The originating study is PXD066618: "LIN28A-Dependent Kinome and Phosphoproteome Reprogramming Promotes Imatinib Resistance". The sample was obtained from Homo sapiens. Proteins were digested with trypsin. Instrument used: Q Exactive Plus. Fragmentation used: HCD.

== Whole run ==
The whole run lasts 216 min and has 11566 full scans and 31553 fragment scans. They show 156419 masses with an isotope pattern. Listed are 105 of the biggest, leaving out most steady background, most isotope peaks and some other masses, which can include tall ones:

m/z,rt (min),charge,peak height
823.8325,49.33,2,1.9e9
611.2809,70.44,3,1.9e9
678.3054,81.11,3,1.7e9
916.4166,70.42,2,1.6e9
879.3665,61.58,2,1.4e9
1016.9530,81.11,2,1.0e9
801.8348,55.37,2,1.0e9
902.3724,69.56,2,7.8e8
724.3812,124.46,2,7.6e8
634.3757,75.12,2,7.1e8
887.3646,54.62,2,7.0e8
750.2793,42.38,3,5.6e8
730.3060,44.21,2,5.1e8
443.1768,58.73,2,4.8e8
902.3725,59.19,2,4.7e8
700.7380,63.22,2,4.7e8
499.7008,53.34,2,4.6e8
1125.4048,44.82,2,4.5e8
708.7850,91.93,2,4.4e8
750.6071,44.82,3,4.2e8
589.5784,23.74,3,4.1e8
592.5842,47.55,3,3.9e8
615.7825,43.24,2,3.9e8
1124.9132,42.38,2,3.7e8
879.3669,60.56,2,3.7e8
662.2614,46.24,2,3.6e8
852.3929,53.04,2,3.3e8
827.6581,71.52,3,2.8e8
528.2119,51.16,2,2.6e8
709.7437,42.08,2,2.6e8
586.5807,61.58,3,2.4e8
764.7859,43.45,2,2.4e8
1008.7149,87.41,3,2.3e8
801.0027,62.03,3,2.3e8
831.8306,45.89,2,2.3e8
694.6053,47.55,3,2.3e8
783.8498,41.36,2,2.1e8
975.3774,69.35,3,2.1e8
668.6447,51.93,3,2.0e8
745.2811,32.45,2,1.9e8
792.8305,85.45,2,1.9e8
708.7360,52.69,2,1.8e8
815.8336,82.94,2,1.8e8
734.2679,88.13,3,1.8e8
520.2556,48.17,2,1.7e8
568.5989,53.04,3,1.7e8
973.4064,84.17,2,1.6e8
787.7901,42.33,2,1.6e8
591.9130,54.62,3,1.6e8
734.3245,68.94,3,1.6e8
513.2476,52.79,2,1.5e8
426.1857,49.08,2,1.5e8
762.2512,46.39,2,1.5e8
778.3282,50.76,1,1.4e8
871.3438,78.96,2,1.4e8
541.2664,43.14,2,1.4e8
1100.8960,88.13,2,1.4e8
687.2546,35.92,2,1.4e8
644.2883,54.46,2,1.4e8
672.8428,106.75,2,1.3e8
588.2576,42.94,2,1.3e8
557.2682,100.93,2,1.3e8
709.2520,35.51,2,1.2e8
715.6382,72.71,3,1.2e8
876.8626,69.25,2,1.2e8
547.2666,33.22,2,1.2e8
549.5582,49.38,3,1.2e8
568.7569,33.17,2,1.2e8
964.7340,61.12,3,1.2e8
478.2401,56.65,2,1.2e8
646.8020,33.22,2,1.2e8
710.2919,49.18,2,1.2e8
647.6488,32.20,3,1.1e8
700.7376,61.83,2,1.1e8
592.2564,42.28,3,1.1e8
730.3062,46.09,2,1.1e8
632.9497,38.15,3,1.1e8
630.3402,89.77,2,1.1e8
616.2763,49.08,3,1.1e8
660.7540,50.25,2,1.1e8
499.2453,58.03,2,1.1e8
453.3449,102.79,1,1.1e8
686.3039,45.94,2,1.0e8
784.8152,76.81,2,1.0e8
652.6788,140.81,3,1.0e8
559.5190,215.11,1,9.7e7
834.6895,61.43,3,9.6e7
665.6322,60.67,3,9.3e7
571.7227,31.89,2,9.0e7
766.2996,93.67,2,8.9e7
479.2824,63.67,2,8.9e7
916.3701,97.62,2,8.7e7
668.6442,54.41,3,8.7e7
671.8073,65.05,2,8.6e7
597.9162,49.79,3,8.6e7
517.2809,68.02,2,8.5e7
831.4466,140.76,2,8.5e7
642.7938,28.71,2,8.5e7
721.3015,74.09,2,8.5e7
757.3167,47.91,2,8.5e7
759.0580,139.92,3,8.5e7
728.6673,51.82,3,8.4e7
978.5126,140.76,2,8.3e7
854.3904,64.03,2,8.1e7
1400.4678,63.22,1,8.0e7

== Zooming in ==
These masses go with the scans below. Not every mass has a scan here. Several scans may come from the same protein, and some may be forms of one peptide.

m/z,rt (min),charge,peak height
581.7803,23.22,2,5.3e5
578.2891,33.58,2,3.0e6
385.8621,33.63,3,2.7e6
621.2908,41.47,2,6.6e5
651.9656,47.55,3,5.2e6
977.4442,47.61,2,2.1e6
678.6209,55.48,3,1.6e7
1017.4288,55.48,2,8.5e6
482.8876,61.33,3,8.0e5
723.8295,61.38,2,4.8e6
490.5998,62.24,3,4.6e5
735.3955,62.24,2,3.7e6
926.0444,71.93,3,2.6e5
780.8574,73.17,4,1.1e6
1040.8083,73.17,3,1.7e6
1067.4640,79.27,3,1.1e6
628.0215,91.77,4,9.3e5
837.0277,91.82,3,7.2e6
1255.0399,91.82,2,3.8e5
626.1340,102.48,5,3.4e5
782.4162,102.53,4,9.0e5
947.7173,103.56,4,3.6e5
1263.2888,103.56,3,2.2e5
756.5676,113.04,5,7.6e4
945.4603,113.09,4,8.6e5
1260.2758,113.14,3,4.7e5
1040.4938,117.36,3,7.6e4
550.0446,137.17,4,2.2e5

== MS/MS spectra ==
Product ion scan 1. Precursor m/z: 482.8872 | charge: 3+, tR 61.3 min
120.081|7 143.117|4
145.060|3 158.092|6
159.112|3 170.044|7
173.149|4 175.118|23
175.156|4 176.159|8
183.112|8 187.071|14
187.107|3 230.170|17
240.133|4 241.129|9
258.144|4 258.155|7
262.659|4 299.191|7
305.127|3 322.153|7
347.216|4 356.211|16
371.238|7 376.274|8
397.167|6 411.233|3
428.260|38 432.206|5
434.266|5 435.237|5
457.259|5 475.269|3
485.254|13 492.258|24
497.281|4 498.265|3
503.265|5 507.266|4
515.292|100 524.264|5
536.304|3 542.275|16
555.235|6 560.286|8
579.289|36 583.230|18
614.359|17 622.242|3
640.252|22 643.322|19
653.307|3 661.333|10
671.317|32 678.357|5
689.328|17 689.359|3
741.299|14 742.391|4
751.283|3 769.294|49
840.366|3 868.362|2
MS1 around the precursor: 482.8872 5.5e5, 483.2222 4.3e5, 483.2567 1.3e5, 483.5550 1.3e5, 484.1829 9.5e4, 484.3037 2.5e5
Assigned peaks: {"y1": 175.12, "y2": 322.15, "y3": 435.24, "y4": 492.26, "y5": 579.29, "y6": 678.36, "b1": 397.17, "b3": 583.23, "b4": 640.25, "b5": 769.29, "b6": 868.36, "y1-NH3": 158.09, "y2-CH4SO": 258.16, "y2-NH3": 305.13, "y3-CH4SO": 371.24, "y4-CH4SO": 428.26, "y5-CH4SO": 515.29, "y6-CH4SO": 614.36, "y6-NH3": 661.33, "b2-H3PO4": 356.21, "b3-H3PO4": 485.25, "b4-H3PO4": 542.28, "b4-H2O": 622.24, "b5-H3PO4": 671.32, "b5-H2O": 751.28, "a3": 555.24, "a5": 741.30, "a6": 840.37, "internal-SG": 145.06, "internal-VS-CO": 159.11, "internal-GE": 187.07, "internal-VS": 187.11, "internal-SGL-H2O": 240.13, "internal-SGL": 258.14, "cleaved tag": 230.17}
Likeliest peptide: (tmt)-S(ph)GEGEVSGLM(ox)R (almost certain)
From: Transcription intermediary factor 1-beta (TRIM28, Q13263)

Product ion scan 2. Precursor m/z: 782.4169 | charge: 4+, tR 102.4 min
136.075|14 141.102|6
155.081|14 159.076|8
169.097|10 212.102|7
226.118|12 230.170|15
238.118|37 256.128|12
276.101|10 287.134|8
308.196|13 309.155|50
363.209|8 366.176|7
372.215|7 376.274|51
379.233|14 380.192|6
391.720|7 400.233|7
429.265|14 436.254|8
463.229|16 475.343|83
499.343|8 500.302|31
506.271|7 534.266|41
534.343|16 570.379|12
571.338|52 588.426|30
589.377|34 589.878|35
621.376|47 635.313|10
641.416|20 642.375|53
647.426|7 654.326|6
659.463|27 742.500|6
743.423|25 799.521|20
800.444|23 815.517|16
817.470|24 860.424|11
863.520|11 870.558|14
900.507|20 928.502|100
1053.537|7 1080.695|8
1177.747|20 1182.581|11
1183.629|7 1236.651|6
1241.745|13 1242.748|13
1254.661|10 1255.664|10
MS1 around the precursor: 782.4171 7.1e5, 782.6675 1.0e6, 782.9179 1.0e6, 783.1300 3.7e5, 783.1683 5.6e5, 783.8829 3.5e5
Assigned peaks: {"y1": 376.27, "y2": 475.34, "y3": 588.43, "y4": 659.46, "y6": 863.52, "y10": 1241.75, "y10^2": 621.38, "b3": 429.27, "b4": 500.30, "b5": 571.34, "b6": 642.38, "b7": 743.42, "b8": 800.44, "b9": 928.50, "b12": 1183.63, "b13": 1254.66, "y5-CH4SO": 742.50, "y6-CH4SO": 799.52, "y7-CH4SO": 870.56, "y9-CH4SO": 1080.70, "y10-CH4SO": 1177.75, "y10-CH4SO^2": 589.38, "b13-H2O": 1236.65, "a9": 900.51, "internal-AP-CO": 141.10, "internal-PG": 155.08, "internal-TG": 159.08, "internal-AP": 169.10, "internal-QP": 226.12, "internal-PGT-H2O": 238.12, "internal-PGT": 256.13, "internal-AGM(ox)": 276.10, "internal-TGQ": 287.13, "internal-PPL": 308.20, "internal-APPL": 379.23, "internal-PPLAG": 436.25, "cleaved tag": 230.17, "y10-CH4SO^2 13C": 589.88, "y10 13C": 1242.75, "b13 13C": 1255.66}
Likeliest peptide: (tmt)-GAAAAATGQPGTAPAGT(ph)PGAPPLAGM(ox)AIVK(tmt) (almost certain)
From: Transcription intermediary factor 1-beta (TRIM28, Q13263)

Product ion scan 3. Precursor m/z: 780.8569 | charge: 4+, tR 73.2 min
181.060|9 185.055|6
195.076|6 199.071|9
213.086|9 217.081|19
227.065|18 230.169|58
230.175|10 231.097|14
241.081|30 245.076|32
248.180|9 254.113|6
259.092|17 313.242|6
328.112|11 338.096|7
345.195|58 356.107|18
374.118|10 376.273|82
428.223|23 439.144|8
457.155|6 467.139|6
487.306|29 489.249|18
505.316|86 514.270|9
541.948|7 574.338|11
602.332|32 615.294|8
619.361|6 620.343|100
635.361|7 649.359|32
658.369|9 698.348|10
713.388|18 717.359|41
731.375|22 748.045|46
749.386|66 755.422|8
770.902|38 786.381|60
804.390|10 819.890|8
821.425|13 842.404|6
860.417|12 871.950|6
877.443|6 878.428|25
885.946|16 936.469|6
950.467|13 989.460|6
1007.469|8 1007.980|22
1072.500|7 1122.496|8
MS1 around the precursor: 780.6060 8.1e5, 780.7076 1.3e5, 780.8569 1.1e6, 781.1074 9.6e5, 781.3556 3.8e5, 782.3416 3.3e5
Assigned peaks: {"y1": 376.27, "y2": 505.32, "y3": 620.34, "y4": 749.39, "y5": 878.43, "y6": 1007.47, "y7": 1122.50, "b1": 345.20, "b3": 489.25, "b4": 602.33, "b5": 717.36, "b6": 804.39, "b9^2": 658.37, "y2-H2O": 487.31, "y4-H2O": 731.38, "y5-H2O": 860.42, "y6-H2O": 989.46, "b6-H2O": 786.38, "b9-H2O^2": 649.36, "b10-H2O^2": 713.39, "b11-H2O^2": 770.90, "b12-H3PO4^2": 821.43, "b13-H3PO4^2": 885.95, "b14-H3PO4^2": 950.47, "b15-H3PO4^2": 1007.98, "b16-H3PO4^2": 1072.50, "a4": 574.34, "internal-ED-CO": 217.08, "internal-ED-H2O": 227.07, "internal-EE-CO": 231.10, "internal-EE-H2O": 241.08, "internal-ED": 245.08, "internal-EE": 259.09, "internal-EED-H2O": 356.11, "internal-EED": 374.12, "internal-PGK(tmt)QD": 755.42, "cleaved tag": 230.17}
Likeliest peptide: (tmt)-N(deam)GSLDSPGK(tmt)QDT(ph)EEDEEEDEK(tmt) isolated at M+1 (highly likely)
From: Nuclear migration protein nudC (NUDC, Q9Y266)

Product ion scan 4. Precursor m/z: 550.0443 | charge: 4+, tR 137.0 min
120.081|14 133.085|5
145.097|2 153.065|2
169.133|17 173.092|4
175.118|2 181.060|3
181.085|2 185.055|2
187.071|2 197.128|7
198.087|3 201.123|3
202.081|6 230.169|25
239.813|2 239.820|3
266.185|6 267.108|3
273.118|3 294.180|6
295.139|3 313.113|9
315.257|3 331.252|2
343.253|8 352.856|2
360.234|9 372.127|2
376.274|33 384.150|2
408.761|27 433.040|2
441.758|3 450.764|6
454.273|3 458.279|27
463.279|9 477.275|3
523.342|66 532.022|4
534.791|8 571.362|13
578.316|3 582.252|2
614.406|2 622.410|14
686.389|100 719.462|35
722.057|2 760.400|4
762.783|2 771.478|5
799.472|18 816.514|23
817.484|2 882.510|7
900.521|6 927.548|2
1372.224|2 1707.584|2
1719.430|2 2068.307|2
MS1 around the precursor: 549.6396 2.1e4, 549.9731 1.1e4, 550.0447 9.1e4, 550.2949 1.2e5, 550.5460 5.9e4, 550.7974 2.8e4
Assigned peaks: {"y1": 376.27, "y2": 523.34, "y3": 622.41, "y4": 719.46, "y4^2": 360.23, "y5": 816.51, "y5^2": 408.76, "b1": 343.25, "b2": 458.28, "b3": 571.36, "b4": 686.39, "b5": 799.47, "y6-NH3": 927.55, "b6-H3PO4": 882.51, "a1": 315.26, "a5": 771.48, "internal-PV-CO": 169.13, "internal-AD": 187.07, "internal-PV": 197.13, "internal-PPV": 294.18, "F immonium": 120.08, "cleaved tag": 230.17}
Likeliest peptide: (tmt)-LDLDLT(ph)ADSQPPVFK(tmt) (about even) or (tmt)-LDLDLTADS(ph)QPPVFK(tmt) (about even)
From: Transcription intermediary factor 1-beta (TRIM28, Q13263)

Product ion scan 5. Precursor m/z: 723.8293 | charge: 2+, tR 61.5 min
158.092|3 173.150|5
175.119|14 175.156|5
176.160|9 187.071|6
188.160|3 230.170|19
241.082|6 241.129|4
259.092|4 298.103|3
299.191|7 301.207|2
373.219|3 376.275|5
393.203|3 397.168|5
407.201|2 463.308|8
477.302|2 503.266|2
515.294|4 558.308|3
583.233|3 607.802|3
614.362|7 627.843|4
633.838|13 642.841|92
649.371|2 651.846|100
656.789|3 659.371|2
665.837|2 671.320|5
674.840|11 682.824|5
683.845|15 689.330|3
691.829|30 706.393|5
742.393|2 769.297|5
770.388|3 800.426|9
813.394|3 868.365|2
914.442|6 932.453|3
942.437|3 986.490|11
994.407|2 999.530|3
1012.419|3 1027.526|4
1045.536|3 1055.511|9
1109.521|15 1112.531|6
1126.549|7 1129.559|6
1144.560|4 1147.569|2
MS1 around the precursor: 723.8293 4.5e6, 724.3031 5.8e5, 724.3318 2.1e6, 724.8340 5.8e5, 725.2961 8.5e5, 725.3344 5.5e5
The same neutral mass as scan 1, in a different charge state and at about the same time. Recurring here: that scan's b1, b3, b5, b6 and y1.
Assigned peaks: {"y1": 175.12, "b1": 397.17, "b3": 583.23, "b5": 769.30, "b6": 868.37, "b8": 1012.42, "y1-NH3": 158.09, "y5-CH4SO": 515.29, "y6-CH4SO": 614.36, "y8-CH4SO": 800.43, "y10-CH4SO": 986.49, "b5-H3PO4": 671.32, "b6-H3PO4": 770.39, "b8-H3PO4": 914.44, "b8-H2O": 994.41, "b9-H3PO4": 1027.53, "precursor-H3PO4^2": 674.84, "precursor-CH4SO^2": 691.83, "cleaved tag": 230.17}
Likeliest peptide: (tmt)-S(ph)GEGEVSGLM(ox)R (highly likely)
From: Transcription intermediary factor 1-beta (TRIM28, Q13263)

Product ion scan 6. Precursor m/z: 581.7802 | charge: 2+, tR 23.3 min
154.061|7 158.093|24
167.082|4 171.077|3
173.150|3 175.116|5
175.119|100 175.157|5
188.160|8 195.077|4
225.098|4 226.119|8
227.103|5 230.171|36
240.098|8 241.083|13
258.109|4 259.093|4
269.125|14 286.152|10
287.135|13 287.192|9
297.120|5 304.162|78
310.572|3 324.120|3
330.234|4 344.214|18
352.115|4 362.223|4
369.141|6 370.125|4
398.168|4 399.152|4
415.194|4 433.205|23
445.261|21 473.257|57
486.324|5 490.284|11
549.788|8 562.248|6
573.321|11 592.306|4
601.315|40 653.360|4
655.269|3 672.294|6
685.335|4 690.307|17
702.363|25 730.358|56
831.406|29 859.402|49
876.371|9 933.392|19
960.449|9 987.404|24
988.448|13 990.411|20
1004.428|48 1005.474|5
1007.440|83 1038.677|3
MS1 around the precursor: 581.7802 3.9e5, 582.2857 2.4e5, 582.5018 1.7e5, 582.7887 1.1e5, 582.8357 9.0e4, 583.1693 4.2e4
Assigned peaks: {"y1": 175.12, "y2": 304.16, "y3": 433.21, "y4": 562.25, "y5": 690.31, "y7": 876.37, "b1": 287.19, "b2": 344.21, "b3": 473.26, "b4": 601.32, "b5": 730.36, "b6": 859.40, "b7": 988.45, "y1-NH3": 158.09, "y2-H2O": 286.15, "y2-NH3": 287.14, "y3-H2O": 415.19, "y5-H2O": 672.29, "a3": 445.26, "a4": 573.32, "a5": 702.36, "a6": 831.41, "a7": 960.45, "internal-EQ-H2O": 240.10, "internal-EE-H2O": 241.08, "internal-EQ": 258.11, "internal-EE": 259.09, "cleaved tag": 230.17}
Likeliest peptide: (tmt)-GGEQEEER (almost certain)
From: Nuclear migration protein nudC (NUDC, Q9Y266)

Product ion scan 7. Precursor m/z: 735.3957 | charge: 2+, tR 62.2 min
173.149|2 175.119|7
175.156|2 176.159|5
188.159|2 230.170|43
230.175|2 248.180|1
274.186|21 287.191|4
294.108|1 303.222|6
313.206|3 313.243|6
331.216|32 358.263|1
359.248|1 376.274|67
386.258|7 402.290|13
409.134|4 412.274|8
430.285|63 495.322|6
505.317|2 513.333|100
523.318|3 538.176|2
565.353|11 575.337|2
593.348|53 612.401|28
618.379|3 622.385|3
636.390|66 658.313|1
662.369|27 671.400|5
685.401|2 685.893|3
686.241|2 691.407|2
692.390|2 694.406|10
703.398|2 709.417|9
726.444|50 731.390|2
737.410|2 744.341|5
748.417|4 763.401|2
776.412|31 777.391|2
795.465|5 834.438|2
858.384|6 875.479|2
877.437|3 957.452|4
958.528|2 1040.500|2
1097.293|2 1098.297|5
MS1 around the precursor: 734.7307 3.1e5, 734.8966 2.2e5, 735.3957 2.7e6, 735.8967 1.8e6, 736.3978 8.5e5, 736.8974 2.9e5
Assigned peaks: {"y1": 376.27, "y2": 513.33, "y3": 612.40, "y4": 726.44, "y5": 877.44, "y6": 1040.50, "b1": 331.22, "b2": 430.29, "b3": 593.35, "b4": 744.34, "b5": 858.38, "b6": 957.45, "y1-H2O": 358.26, "y1-NH3": 359.25, "y2-H2O": 495.32, "y4-NH3": 709.42, "b2-H2O": 412.27, "b3-H2O": 575.34, "a1": 303.22, "a2": 402.29, "a3": 565.35, "cleaved tag": 230.17}
Likeliest peptide: (tmt)-TVYC(triox)NVHK(tmt) (highly likely)
From: Transcription intermediary factor 1-beta (TRIM28, Q13263)

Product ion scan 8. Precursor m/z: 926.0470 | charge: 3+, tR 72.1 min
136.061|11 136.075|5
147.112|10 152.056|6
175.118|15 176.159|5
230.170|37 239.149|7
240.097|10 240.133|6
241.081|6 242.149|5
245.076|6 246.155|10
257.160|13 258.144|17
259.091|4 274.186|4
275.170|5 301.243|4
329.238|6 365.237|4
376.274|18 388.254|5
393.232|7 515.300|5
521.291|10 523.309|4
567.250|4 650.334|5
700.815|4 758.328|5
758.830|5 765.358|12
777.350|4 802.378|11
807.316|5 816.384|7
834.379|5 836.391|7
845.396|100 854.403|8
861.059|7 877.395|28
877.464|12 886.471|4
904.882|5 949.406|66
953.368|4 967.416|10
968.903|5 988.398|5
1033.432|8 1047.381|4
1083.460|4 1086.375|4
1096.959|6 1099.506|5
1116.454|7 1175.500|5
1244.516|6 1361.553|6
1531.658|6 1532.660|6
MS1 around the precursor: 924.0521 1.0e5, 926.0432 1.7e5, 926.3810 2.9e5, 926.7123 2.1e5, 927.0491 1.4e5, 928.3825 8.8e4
Assigned peaks: -
Likeliest peptide: unknown

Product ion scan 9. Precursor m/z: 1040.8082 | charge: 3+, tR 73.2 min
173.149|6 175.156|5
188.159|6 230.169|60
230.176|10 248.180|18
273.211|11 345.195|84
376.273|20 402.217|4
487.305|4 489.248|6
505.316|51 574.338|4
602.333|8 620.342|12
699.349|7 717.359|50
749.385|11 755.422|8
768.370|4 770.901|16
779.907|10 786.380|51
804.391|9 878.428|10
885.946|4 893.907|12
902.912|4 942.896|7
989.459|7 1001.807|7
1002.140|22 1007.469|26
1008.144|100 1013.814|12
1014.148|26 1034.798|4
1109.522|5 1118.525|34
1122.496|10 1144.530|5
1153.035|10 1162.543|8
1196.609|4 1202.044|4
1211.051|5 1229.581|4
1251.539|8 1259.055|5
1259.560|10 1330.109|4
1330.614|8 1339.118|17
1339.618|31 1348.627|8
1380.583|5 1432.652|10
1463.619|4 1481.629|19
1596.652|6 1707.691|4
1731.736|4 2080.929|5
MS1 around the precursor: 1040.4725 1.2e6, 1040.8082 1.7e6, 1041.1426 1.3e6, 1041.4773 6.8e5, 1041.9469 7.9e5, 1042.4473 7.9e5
Assigned peaks: {"y1": 376.27, "y2": 505.32, "y3": 620.34, "y4": 749.39, "y5": 878.43, "y6": 1007.47, "y7": 1122.50, "y8": 1251.54, "y9": 1380.58, "y10": 1481.63, "y11": 1596.65, "y15^2": 1118.53, "b1": 345.20, "b2": 402.22, "b3": 489.25, "b4": 602.33, "b5": 717.36, "y2-H2O": 487.31, "y6-H2O": 989.46, "y10-H2O": 1463.62, "y12-NH3": 1707.69, "y15-H2O^2": 1109.52, "y16-H3PO4^2": 1153.04, "y20-H3PO4^2": 1339.12, "b5-H2O": 699.35, "b6-H3PO4": 786.38, "b11-H3PO4^2": 770.90, "b13-H3PO4^2": 885.95, "b19-H3PO4^2": 1259.06, "a4": 574.34, "precursor-NH3^3": 1034.80, "internal-PGK(tmt)QD": 755.42, "cleaved tag": 230.17, "b19-H3PO4^2 13C": 1259.56, "y20-H3PO4^2 13C": 1339.62}
Likeliest peptide: (tmt)-N(deam)GSLDS(ph)PGK(tmt)QDTEEDEEEDEK(tmt) isolated at M+1 (highly likely)
From: Nuclear migration protein nudC (NUDC, Q9Y266)

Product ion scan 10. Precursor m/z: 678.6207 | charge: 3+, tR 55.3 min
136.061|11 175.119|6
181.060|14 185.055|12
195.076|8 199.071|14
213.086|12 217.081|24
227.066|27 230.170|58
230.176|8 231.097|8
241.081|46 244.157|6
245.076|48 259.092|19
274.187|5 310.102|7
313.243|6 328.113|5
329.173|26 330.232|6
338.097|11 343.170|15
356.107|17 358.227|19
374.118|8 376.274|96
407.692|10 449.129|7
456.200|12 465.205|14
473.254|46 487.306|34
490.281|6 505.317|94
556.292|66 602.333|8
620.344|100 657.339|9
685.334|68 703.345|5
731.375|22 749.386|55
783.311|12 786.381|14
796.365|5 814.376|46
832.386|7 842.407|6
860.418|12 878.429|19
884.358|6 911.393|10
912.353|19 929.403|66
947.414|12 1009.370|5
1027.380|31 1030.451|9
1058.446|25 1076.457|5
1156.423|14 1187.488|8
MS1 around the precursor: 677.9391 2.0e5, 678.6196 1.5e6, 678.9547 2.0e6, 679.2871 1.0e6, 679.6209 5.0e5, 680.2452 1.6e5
Assigned peaks: {"y1": 376.27, "y2": 505.32, "y3": 620.34, "y4": 749.39, "y5": 878.43, "b1": 358.23, "b2": 473.25, "b4": 783.31, "b5": 912.35, "b6": 1027.38, "b7": 1156.42, "y2-H2O": 487.31, "y2-H2O^2": 244.16, "y3-H2O": 602.33, "y4-H2O": 731.38, "y5-H2O": 860.42, "b3-H3PO4": 556.29, "b4-H3PO4": 685.33, "b5-H3PO4": 814.38, "b6-H3PO4": 929.40, "b6-H2O": 1009.37, "b7-H3PO4": 1058.45, "b8-H3PO4": 1187.49, "a1": 330.23, "a5": 884.36, "internal-ED-CO": 217.08, "internal-ED-H2O": 227.07, "internal-EE-CO": 231.10, "internal-EE-H2O": 241.08, "internal-ED": 245.08, "internal-EE": 259.09, "internal-EED-H2O": 356.11, "internal-EED": 374.12, "cleaved tag": 230.17}
Likeliest peptide: (tmt)-QDT(ph)EEDEEEDEK(tmt) (almost certain)
From: Nuclear migration protein nudC (NUDC, Q9Y266)

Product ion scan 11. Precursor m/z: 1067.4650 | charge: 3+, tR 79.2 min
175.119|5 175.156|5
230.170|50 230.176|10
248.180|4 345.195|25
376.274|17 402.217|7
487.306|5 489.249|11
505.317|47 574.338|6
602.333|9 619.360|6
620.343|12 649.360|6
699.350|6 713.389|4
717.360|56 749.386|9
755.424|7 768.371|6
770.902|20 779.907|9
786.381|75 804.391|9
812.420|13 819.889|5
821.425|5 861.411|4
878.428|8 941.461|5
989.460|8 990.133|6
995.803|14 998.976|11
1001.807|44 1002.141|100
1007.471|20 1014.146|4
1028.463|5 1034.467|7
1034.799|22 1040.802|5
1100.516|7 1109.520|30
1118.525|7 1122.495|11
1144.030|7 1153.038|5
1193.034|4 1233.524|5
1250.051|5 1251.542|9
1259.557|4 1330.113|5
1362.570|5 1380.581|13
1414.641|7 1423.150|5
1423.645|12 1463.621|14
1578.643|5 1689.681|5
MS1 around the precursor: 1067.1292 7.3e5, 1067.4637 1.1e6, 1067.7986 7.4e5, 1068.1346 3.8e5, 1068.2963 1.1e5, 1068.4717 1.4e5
Assigned peaks: {"y1": 376.27, "y2": 505.32, "y3": 620.34, "y4": 749.39, "y5": 878.43, "y6": 1007.47, "y7": 1122.50, "y8": 1251.54, "y9": 1380.58, "b1": 345.20, "b2": 402.22, "b11^2": 819.89, "y2-H2O": 487.31, "y3-H2O": 602.33, "y6-H2O": 989.46, "y8-H2O": 1233.52, "y9-H2O": 1362.57, "y10-H3PO4": 1463.62, "y11-H3PO4": 1578.64, "y15-H3PO4^2": 1109.52, "y16-H3PO4^2": 1153.04, "b5-H3PO4": 699.35, "b6-H3PO4": 786.38, "b9-H3PO4^2": 649.36, "b10-H3PO4^2": 713.39, "b11-H3PO4^2": 770.90, "precursor-H3PO4^3": 1034.47, "internal-PGK(tmt)QD": 755.42, "cleaved tag": 230.17, "precursor-H3PO4^3 13C": 1034.80}
Likeliest peptide: (tmt)-N(deam)GS(ph)LDSPGK(tmt)QDT(ph)EEDEEEDEK(tmt) isolated at M+1 (highly likely)
From: Nuclear migration protein nudC (NUDC, Q9Y266)

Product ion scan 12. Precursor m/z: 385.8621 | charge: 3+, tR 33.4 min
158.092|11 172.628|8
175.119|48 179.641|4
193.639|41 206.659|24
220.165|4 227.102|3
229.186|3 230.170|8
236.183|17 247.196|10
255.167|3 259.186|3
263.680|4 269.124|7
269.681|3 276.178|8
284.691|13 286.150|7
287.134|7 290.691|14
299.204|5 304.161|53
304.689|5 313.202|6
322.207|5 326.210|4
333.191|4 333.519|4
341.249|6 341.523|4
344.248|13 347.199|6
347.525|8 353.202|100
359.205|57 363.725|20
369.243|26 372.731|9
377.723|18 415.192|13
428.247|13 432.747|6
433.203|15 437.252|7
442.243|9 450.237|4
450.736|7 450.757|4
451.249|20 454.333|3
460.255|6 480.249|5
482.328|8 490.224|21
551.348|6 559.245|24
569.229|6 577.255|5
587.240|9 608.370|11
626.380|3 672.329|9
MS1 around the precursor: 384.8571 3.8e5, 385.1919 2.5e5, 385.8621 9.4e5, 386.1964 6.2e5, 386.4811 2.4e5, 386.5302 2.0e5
Assigned peaks: {"y1": 175.12, "y2": 304.16, "y3": 433.20, "y4": 490.22, "b1^2": 193.64, "y1-NH3": 158.09, "y2-H2O": 286.15, "y2-NH3": 287.13, "y3-H2O": 415.19, "y5-H3PO4": 559.25, "y6-H3PO4": 672.33, "b2-NH3": 482.33, "b3-H3PO4^2": 284.69, "b4-H3PO4^2": 313.20, "b5-H3PO4^2": 377.72, "b6-H3PO4^2": 442.24, "precursor-H3PO4^3": 353.20, "cleaved tag": 230.17}
Likeliest peptide: (tmt)-RLS(ph)GEER (highly likely)
From: M-phase phosphoprotein 8 (MPHOSPH8, Q99549)

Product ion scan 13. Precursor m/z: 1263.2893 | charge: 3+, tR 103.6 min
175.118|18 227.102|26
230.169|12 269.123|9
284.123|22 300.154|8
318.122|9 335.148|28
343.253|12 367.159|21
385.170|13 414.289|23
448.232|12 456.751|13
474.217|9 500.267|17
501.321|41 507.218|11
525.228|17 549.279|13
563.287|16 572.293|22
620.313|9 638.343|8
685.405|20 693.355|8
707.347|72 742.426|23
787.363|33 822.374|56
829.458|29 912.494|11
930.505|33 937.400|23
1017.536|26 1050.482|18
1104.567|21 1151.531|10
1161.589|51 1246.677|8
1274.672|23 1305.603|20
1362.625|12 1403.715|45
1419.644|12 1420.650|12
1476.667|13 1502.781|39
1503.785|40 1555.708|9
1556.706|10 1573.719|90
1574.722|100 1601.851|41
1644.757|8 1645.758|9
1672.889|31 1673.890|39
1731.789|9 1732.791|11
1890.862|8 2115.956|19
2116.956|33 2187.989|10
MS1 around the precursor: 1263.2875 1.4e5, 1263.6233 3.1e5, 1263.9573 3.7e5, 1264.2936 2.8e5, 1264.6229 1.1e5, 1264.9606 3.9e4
Assigned peaks: {"y1": 175.12, "y2": 335.15, "y3": 448.23, "y4": 549.28, "y5": 620.31, "y6": 707.35, "y7": 822.37, "y8": 937.40, "y9": 1050.48, "y10": 1151.53, "y12": 1305.60, "y13": 1362.63, "y14": 1419.64, "y15": 1476.67, "y16": 1573.72, "y16^2": 787.36, "y17": 1644.76, "y18": 1731.79, "y22": 2115.96, "b1": 343.25, "b2": 414.29, "b3": 501.32, "b5": 685.41, "b6": 742.43, "b7": 829.46, "b8": 930.51, "b9": 1017.54, "b10": 1104.57, "b11": 1161.59, "b12": 1274.67, "b13": 1403.72, "b14": 1502.78, "b15": 1601.85, "b16": 1672.89, "y2-NH3": 318.12, "y16-H2O": 1555.71, "y16-NH3": 1556.71, "b8-H2O": 912.49, "a12": 1246.68, "internal-PE": 227.10, "internal-PGGG": 269.12, "internal-PEG": 284.12, "internal-GLE": 300.15, "internal-PEGT": 385.17, "cleaved tag": 230.17, "y14 13C": 1420.65, "b14 13C": 1503.79, "y16 13C": 1574.72, "y17 13C": 1645.76, "b16 13C": 1673.89, "y18 13C": 1732.79, "y22 13C": 2116.96}
Likeliest peptide: (tmt)-LASPSGSTSSGLEVVAPEGTSAPGGGPGTLDDSATIC(cam)R (almost certain)
From: Transcription intermediary factor 1-beta (TRIM28, Q13263)

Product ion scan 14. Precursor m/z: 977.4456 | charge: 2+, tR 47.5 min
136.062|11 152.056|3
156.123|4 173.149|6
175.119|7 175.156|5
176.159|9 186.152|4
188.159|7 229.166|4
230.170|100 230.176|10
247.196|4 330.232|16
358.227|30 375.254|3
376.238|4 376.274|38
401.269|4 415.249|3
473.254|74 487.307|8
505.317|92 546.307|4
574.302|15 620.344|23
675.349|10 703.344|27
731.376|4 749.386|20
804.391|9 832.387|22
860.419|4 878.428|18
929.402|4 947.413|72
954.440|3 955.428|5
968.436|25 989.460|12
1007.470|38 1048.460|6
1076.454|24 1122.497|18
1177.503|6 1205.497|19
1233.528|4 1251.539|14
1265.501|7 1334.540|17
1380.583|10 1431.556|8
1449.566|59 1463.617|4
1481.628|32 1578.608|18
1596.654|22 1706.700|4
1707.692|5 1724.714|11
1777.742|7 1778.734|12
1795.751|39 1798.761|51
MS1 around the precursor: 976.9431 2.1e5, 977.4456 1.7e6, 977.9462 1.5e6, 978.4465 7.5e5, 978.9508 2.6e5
Relative to scan 10, this peptide measures about 79.96 Da lighter. Shared peaks include that scan's b1, b2, y1, y2, y3, y4 and y5. Moved by the same mass: that scan's b4 to 703.34, b5 to 832.39, b6 to 947.41, b7 to 1076.45.
Assigned peaks: {"y1": 376.27, "y2": 505.32, "y3": 620.34, "y4": 749.39, "y5": 878.43, "y6": 1007.47, "y7": 1122.50, "y8": 1251.54, "y9": 1380.58, "y10": 1481.63, "y11": 1596.65, "b1": 358.23, "b2": 473.25, "b3": 574.30, "b4": 703.34, "b5": 832.39, "b6": 947.41, "b7": 1076.45, "b8": 1205.50, "b9": 1334.54, "b10": 1449.57, "b11": 1578.61, "y2-H2O": 487.31, "y4-H2O": 731.38, "y5-H2O": 860.42, "y6-H2O": 989.46, "y8-H2O": 1233.53, "y10-H2O": 1463.62, "b6-H2O": 929.40, "b10-H2O": 1431.56, "a1": 330.23, "a3": 546.31, "a4": 675.35, "a5": 804.39, "a7": 1048.46, "a8": 1177.50, "precursor-H2O^2": 968.44, "cleaved tag": 230.17}
Likeliest peptide: (tmt)-QDTEEDEEEDEK(tmt) (almost certain)
From: Nuclear migration protein nudC (NUDC, Q9Y266)

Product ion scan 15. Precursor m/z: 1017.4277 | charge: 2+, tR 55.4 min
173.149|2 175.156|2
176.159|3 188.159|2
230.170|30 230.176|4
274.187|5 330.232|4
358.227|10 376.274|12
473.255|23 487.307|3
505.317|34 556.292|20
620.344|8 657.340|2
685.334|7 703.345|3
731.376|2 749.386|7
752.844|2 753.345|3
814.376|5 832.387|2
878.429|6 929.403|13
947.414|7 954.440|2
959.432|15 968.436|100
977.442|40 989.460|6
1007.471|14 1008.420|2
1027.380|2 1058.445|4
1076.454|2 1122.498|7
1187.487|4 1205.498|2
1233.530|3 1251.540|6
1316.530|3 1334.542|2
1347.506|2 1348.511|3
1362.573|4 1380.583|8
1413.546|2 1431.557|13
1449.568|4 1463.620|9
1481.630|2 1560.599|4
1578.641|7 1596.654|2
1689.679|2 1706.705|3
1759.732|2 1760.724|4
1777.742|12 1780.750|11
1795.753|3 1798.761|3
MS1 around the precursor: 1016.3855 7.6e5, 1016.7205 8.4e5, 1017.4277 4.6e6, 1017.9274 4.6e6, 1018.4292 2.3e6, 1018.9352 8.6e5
The same neutral mass as scan 10, in a different charge state and at about the same time. Shared peaks include scan 10's b1, b2, b6, y1, y2, y3, y4 and y5.
Assigned peaks: {"y1": 376.27, "y2": 505.32, "y3": 620.34, "y4": 749.39, "y5": 878.43, "y6": 1007.47, "y7": 1122.50, "y8": 1251.54, "y9": 1380.58, "b1": 358.23, "b2": 473.26, "b6": 1027.38, "y2-H2O": 487.31, "y4-H2O": 731.38, "y6-H2O": 989.46, "y8-H2O": 1233.53, "y9-H2O": 1362.57, "y10-H3PO4": 1463.62, "y11-H3PO4": 1578.64, "b3-H3PO4": 556.29, "b4-H3PO4": 685.33, "b5-H3PO4": 814.38, "b6-H3PO4": 929.40, "b7-H3PO4": 1058.45, "b8-H3PO4": 1187.49, "b9-H3PO4": 1316.53, "b10-H3PO4": 1431.56, "b11-H3PO4": 1560.60, "a1": 330.23, "precursor-H3PO4^2": 968.44, "precursor-H2O^2": 1008.42, "cleaved tag": 230.17}
Likeliest peptide: (tmt)-QDT(ph)EEDEEEDEK(tmt) (almost certain)
From: Nuclear migration protein nudC (NUDC, Q9Y266)

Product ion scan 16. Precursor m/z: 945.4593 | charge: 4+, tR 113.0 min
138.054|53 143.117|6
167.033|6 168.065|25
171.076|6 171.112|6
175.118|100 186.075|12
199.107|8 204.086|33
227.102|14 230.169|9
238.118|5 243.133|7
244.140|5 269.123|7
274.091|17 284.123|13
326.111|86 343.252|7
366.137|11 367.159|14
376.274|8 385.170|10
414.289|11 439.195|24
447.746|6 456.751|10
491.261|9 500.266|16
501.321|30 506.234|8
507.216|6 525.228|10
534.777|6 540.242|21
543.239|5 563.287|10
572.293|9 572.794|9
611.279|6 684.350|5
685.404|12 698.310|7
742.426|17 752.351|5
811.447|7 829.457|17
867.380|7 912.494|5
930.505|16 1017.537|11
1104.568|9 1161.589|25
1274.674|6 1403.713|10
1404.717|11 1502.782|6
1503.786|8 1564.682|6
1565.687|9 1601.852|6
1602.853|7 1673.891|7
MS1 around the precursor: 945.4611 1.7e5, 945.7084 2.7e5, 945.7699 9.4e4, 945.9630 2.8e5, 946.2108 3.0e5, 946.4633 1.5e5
Against scan 13, this peptide measures about 9.04 Da lighter. Recurring here: scan 13's b9, b10, b11, b12, b13, b14, b15 and y1. Shifted by that mass: scan 13's y2 to 326.11, y3 to 439.20, y4 to 540.24, y5 to 611.28, y6 to 698.31.
Assigned peaks: {"y1": 175.12, "y2": 326.11, "y3": 439.20, "y4": 540.24, "y5": 611.28, "y6": 698.31, "y16": 1564.68, "b1": 343.25, "b2": 414.29, "b3": 501.32, "b5": 685.40, "b6": 742.43, "b7": 829.46, "b8": 930.51, "b9": 1017.54, "b10": 1104.57, "b11": 1161.59, "b12": 1274.67, "b13": 1403.71, "b14": 1502.78, "b15": 1601.85, "b7-H2O": 811.45, "b8-H2O": 912.49, "internal-GL-CO": 143.12, "internal-GL": 171.11, "internal-PE-CO": 199.11, "internal-PE": 227.10, "internal-LE": 243.13, "internal-PGGG": 269.12, "internal-PEG": 284.12, "internal-PEGT": 385.17, "internal-PEGTSA": 543.24, "cleaved tag": 230.17, "b13 13C": 1404.72, "b14 13C": 1503.79, "y16 13C": 1565.69, "b15 13C": 1602.85}
Likeliest peptide: (tmt)-LASPSGSTSSGLEVVAPEGTSAPGGGPGTLDDSATIC(triox)R (highly likely)
From: Transcription intermediary factor 1-beta (TRIM28, Q13263)

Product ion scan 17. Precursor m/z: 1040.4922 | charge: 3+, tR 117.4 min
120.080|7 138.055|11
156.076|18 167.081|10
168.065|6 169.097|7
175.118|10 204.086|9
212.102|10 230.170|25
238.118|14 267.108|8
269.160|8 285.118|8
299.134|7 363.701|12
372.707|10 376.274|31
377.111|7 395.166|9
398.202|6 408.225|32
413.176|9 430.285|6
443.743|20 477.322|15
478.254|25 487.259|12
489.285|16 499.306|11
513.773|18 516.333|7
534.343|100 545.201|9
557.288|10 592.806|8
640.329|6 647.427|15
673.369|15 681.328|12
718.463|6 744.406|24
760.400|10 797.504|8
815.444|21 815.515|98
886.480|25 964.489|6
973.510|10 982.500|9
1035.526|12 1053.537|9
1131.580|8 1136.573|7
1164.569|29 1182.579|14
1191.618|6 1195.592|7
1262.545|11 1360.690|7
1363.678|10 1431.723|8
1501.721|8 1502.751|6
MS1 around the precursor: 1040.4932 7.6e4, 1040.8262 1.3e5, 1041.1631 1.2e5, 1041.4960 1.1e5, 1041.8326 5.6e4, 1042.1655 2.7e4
Assigned peaks: {"y1": 156.08, "y2": 285.12, "y3": 398.20, "y5": 640.33, "y12": 1195.59, "y14": 1363.68, "b3": 489.29, "b5": 673.37, "b6": 744.41, "b7": 815.44, "b8": 886.48, "b9": 973.51, "b11": 1131.58, "b14": 1360.69, "b15": 1431.72, "b16": 1502.75, "y2-H2O": 267.11, "cleaved tag": 230.17}
Likeliest peptide: (tmt)-STAPSAAASASASAAASS(ph)PAGGGAEALELLEH (more likely than not) or (tmt)-STAPSAAASASASAAAS(ph)SPAGGGAEALELLEH (less likely)
From: Transcription intermediary factor 1-beta (TRIM28, Q13263)

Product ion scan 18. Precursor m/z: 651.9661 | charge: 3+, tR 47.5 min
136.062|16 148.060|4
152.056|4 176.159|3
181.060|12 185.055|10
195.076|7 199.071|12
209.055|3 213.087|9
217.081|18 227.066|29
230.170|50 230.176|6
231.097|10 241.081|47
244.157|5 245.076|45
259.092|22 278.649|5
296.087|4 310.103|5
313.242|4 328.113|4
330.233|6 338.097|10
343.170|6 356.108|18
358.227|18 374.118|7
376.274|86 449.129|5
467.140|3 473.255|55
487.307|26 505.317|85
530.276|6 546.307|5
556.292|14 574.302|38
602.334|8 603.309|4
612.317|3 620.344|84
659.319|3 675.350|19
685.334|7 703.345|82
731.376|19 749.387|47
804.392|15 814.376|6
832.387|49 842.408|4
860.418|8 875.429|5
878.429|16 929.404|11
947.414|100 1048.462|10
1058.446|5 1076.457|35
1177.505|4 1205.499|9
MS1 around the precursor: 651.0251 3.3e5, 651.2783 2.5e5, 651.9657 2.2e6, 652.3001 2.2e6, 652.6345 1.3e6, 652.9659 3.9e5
The same neutral mass as scan 14, in a different charge state and at about the same time. The peaks in common include scan 14's b6, b7, b8, y1, y2, y3, y4 and y5.
Assigned peaks: {"y1": 376.27, "y2": 505.32, "y3": 620.34, "y4": 749.39, "y5": 878.43, "b1": 358.23, "b2": 473.26, "b3": 574.30, "b4": 703.35, "b5": 832.39, "b6": 947.41, "b7": 1076.46, "b8": 1205.50, "y2-H2O": 487.31, "y2-H2O^2": 244.16, "y3-H2O": 602.33, "y4-H2O": 731.38, "y5-H2O": 860.42, "b3-H2O": 556.29, "b4-H2O": 685.33, "b5-H2O": 814.38, "b6-H2O": 929.40, "b7-H2O": 1058.45, "a1": 330.23, "a3": 546.31, "a4": 675.35, "a5": 804.39, "a7": 1048.46, "a8": 1177.51, "internal-DT-H2O": 199.07, "internal-TE-H2O": 213.09, "internal-DT": 217.08, "internal-ED-H2O": 227.07, "internal-TE": 231.10, "internal-EE-H2O": 241.08, "internal-ED": 245.08, "internal-EE": 259.09, "internal-EED-H2O": 356.11, "internal-EED": 374.12, "cleaved tag": 230.17}
Likeliest peptide: (tmt)-QDTEEDEEEDEK(tmt) (almost certain)
From: Nuclear migration protein nudC (NUDC, Q9Y266)

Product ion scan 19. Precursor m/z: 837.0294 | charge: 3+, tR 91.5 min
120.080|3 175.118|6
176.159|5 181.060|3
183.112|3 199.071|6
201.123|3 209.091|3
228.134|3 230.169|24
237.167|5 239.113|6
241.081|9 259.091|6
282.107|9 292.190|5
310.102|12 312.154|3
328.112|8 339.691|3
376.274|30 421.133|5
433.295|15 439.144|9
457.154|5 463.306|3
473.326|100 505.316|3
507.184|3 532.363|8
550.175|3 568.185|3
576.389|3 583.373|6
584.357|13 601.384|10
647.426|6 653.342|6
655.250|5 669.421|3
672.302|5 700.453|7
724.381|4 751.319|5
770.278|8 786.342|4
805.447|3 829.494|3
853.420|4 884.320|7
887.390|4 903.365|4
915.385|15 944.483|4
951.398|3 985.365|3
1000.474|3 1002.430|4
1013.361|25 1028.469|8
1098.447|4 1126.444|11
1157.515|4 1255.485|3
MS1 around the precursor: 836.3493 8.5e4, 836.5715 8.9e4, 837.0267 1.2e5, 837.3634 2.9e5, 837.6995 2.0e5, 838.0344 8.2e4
Assigned peaks: {"y1": 376.27, "y2": 473.33, "y2^2": 237.17, "y3": 601.38, "y4": 700.45, "y5": 829.49, "b3": 655.25, "b4": 770.28, "b5": 884.32, "b6": 1013.36, "b7": 1126.44, "b8": 1255.49, "y3-H2O": 583.37, "y3-NH3": 584.36, "b4-H3PO4": 672.30, "b5-H3PO4": 786.34, "b6-H3PO4": 915.39, "b7-H3PO4": 1028.47, "b8-H3PO4": 1157.52, "a6": 985.37, "a7": 1098.45, "internal-VQ": 228.13, "internal-EE-H2O": 241.08, "internal-EE": 259.09, "cleaved tag": 230.17}
Likeliest peptide: (tmt)-S(ph)EEDNEIES(ph)EEEVQPK(tmt) (almost certain)
From: DNA mismatch repair protein Msh6 (MSH6, P52701)

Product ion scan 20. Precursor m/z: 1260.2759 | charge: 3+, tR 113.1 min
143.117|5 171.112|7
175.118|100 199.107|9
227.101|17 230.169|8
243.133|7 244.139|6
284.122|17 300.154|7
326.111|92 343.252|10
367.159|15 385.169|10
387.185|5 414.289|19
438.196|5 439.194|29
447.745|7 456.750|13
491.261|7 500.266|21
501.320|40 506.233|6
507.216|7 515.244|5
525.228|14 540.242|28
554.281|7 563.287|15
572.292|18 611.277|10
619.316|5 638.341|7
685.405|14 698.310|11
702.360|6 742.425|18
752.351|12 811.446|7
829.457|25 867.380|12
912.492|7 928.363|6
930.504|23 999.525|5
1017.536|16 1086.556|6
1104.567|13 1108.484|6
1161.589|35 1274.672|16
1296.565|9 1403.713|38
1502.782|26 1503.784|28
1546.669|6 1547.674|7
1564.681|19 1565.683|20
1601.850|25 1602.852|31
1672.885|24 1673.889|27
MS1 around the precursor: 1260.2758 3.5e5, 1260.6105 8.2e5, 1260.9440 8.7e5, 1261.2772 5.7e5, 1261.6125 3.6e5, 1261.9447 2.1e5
The same neutral mass as scan 16, at another charge and at about the same time. The peaks in common include that scan's b15, y1, y2, y3, y4, y5, y6 and y16.
Assigned peaks: {"y1": 175.12, "y2": 326.11, "y3": 439.19, "y4": 540.24, "y5": 611.28, "y6": 698.31, "y8": 928.36, "y12": 1296.57, "y16": 1564.68, "b1": 343.25, "b2": 414.29, "b3": 501.32, "b5": 685.41, "b6": 742.43, "b7": 829.46, "b8": 930.50, "b9": 1017.54, "b10": 1104.57, "b11": 1161.59, "b12": 1274.67, "b13": 1403.71, "b14": 1502.78, "b15": 1601.85, "b16": 1672.89, "y16-H2O": 1546.67, "b7-H2O": 811.45, "b8-H2O": 912.49, "b9-H2O": 999.53, "b10-H2O": 1086.56, "internal-GL-CO": 143.12, "internal-GL": 171.11, "internal-PE-CO": 199.11, "internal-PE": 227.10, "internal-LE": 243.13, "internal-PEG": 284.12, "internal-GLE": 300.15, "internal-PEGT": 385.17, "internal-SGLE": 387.19, "cleaved tag": 230.17, "b14 13C": 1503.78, "y16-H2O 13C": 1547.67, "y16 13C": 1565.68, "b15 13C": 1602.85, "b16 13C": 1673.89}
Likeliest peptide: (tmt)-LASPSGSTSSGLEVVAPEGTSAPGGGPGTLDDSATIC(triox)R (highly likely)
From: Transcription intermediary factor 1-beta (TRIM28, Q13263)

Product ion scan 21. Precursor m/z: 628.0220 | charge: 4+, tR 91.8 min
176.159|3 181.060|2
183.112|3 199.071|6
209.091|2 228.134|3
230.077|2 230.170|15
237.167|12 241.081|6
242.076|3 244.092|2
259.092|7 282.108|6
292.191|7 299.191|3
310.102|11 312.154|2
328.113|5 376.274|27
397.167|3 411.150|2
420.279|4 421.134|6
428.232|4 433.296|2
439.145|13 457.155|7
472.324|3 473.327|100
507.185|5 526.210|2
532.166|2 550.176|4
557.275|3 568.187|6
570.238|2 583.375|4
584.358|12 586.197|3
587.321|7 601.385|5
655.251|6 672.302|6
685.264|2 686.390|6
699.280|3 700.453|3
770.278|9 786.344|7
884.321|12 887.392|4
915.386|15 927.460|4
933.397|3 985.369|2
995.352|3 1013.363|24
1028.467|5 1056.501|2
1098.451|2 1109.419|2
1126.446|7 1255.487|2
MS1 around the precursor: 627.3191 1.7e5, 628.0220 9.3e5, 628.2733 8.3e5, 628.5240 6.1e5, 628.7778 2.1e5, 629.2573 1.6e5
Same neutral mass as scan 19, in a different charge state and at about the same time. The peaks in common include that scan's b6, b7, b8, y1, y2, y2^2, y3 and y4.
Assigned peaks: {"y1": 376.27, "y2": 473.33, "y2^2": 237.17, "y3": 601.39, "y4": 700.45, "b1": 397.17, "b2": 526.21, "b3": 655.25, "b4": 770.28, "b5": 884.32, "b6": 1013.36, "b7": 1126.45, "b8": 1255.49, "y3-H2O": 583.38, "y3-NH3": 584.36, "b2-H3PO4": 428.23, "b3-H3PO4": 557.28, "b4-H3PO4": 672.30, "b5-H3PO4": 786.34, "b6-H3PO4": 915.39, "b6-H2O": 995.35, "b7-H3PO4": 1028.47, "b7-NH3": 1109.42, "a6": 985.37, "a7": 1098.45, "internal-VQ": 228.13, "internal-DN": 230.08, "internal-EE-H2O": 241.08, "internal-NE": 244.09, "internal-EE": 259.09, "cleaved tag": 230.17}
Likeliest peptide: (tmt)-S(ph)EEDNEIES(ph)EEEVQPK(tmt) (almost certain)
From: DNA mismatch repair protein Msh6 (MSH6, P52701)

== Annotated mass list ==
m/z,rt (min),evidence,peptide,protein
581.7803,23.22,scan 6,(tmt)-GGEQEEER,NUDC
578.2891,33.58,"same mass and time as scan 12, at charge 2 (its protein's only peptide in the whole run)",(tmt)-RLS(ph)GEER,MPHOSPH8 (rests on one peptide)
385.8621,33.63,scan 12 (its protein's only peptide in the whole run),(tmt)-RLS(ph)GEER,MPHOSPH8 (rests on one peptide)
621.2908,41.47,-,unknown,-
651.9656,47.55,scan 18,(tmt)-QDTEEDEEEDEK(tmt),NUDC
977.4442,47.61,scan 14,(tmt)-QDTEEDEEEDEK(tmt),NUDC
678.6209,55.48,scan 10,(tmt)-QDT(ph)EEDEEEDEK(tmt),NUDC
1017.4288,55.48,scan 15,(tmt)-QDT(ph)EEDEEEDEK(tmt),NUDC
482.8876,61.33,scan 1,(tmt)-S(ph)GEGEVSGLM(ox)R,TRIM28
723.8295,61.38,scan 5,(tmt)-S(ph)GEGEVSGLM(ox)R,TRIM28
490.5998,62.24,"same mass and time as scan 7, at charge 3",(tmt)-TVYC(triox)NVHK(tmt),TRIM28
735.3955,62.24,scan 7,(tmt)-TVYC(triox)NVHK(tmt),TRIM28
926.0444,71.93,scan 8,unknown,-
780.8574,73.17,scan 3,(tmt)-N(deam)GSLDSPGK(tmt)QDT(ph)EEDEEEDEK(tmt) isolated at M+1,NUDC
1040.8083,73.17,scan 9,(tmt)-N(deam)GSLDS(ph)PGK(tmt)QDTEEDEEEDEK(tmt) isolated at M+1,NUDC
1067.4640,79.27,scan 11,(tmt)-N(deam)GS(ph)LDSPGK(tmt)QDT(ph)EEDEEEDEK(tmt) isolated at M+1,NUDC
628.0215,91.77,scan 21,(tmt)-S(ph)EEDNEIES(ph)EEEVQPK(tmt),MSH6
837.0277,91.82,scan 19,(tmt)-S(ph)EEDNEIES(ph)EEEVQPK(tmt),MSH6
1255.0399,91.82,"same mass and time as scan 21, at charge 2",(tmt)-S(ph)EEDNEIES(ph)EEEVQPK(tmt),MSH6
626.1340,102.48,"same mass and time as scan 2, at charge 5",(tmt)-GAAAAATGQPGTAPAGT(ph)PGAPPLAGM(ox)AIVK(tmt),TRIM28
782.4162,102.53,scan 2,(tmt)-GAAAAATGQPGTAPAGT(ph)PGAPPLAGM(ox)AIVK(tmt),TRIM28
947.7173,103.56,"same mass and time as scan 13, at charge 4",(tmt)-LASPSGSTSSGLEVVAPEGTSAPGGGPGTLDDSATIC(cam)R,TRIM28
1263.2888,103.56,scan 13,(tmt)-LASPSGSTSSGLEVVAPEGTSAPGGGPGTLDDSATIC(cam)R,TRIM28
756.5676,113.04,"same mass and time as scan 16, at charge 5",(tmt)-LASPSGSTSSGLEVVAPEGTSAPGGGPGTLDDSATIC(triox)R,TRIM28
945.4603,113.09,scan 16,(tmt)-LASPSGSTSSGLEVVAPEGTSAPGGGPGTLDDSATIC(triox)R,TRIM28
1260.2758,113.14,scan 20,(tmt)-LASPSGSTSSGLEVVAPEGTSAPGGGPGTLDDSATIC(triox)R,TRIM28
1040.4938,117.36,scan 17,(tmt)-STAPSAAASASASAAASS(ph)PAGGGAEALELLEH (site uncertain),TRIM28
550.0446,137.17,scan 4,(tmt)-LDLDLT(ph)ADSQPPVFK(tmt) (site uncertain),TRIM28

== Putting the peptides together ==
- Scans 1, 2, 4, 5, 7, 13, 16, 17 and 20: 6 peptides of Transcription intermediary factor 1-beta (TRIM28, Q13263). These scans cover residues 33-64, 206-213, 473-483, 493-507, 525-554 and 592-629 of its 835 residues.
- Scans 3, 6, 9, 10, 11, 14, 15 and 18: 3 peptides of Nuclear migration protein nudC (NUDC, Q9Y266). These scans cover residues 2-9 and 134-154 of its 331 residues.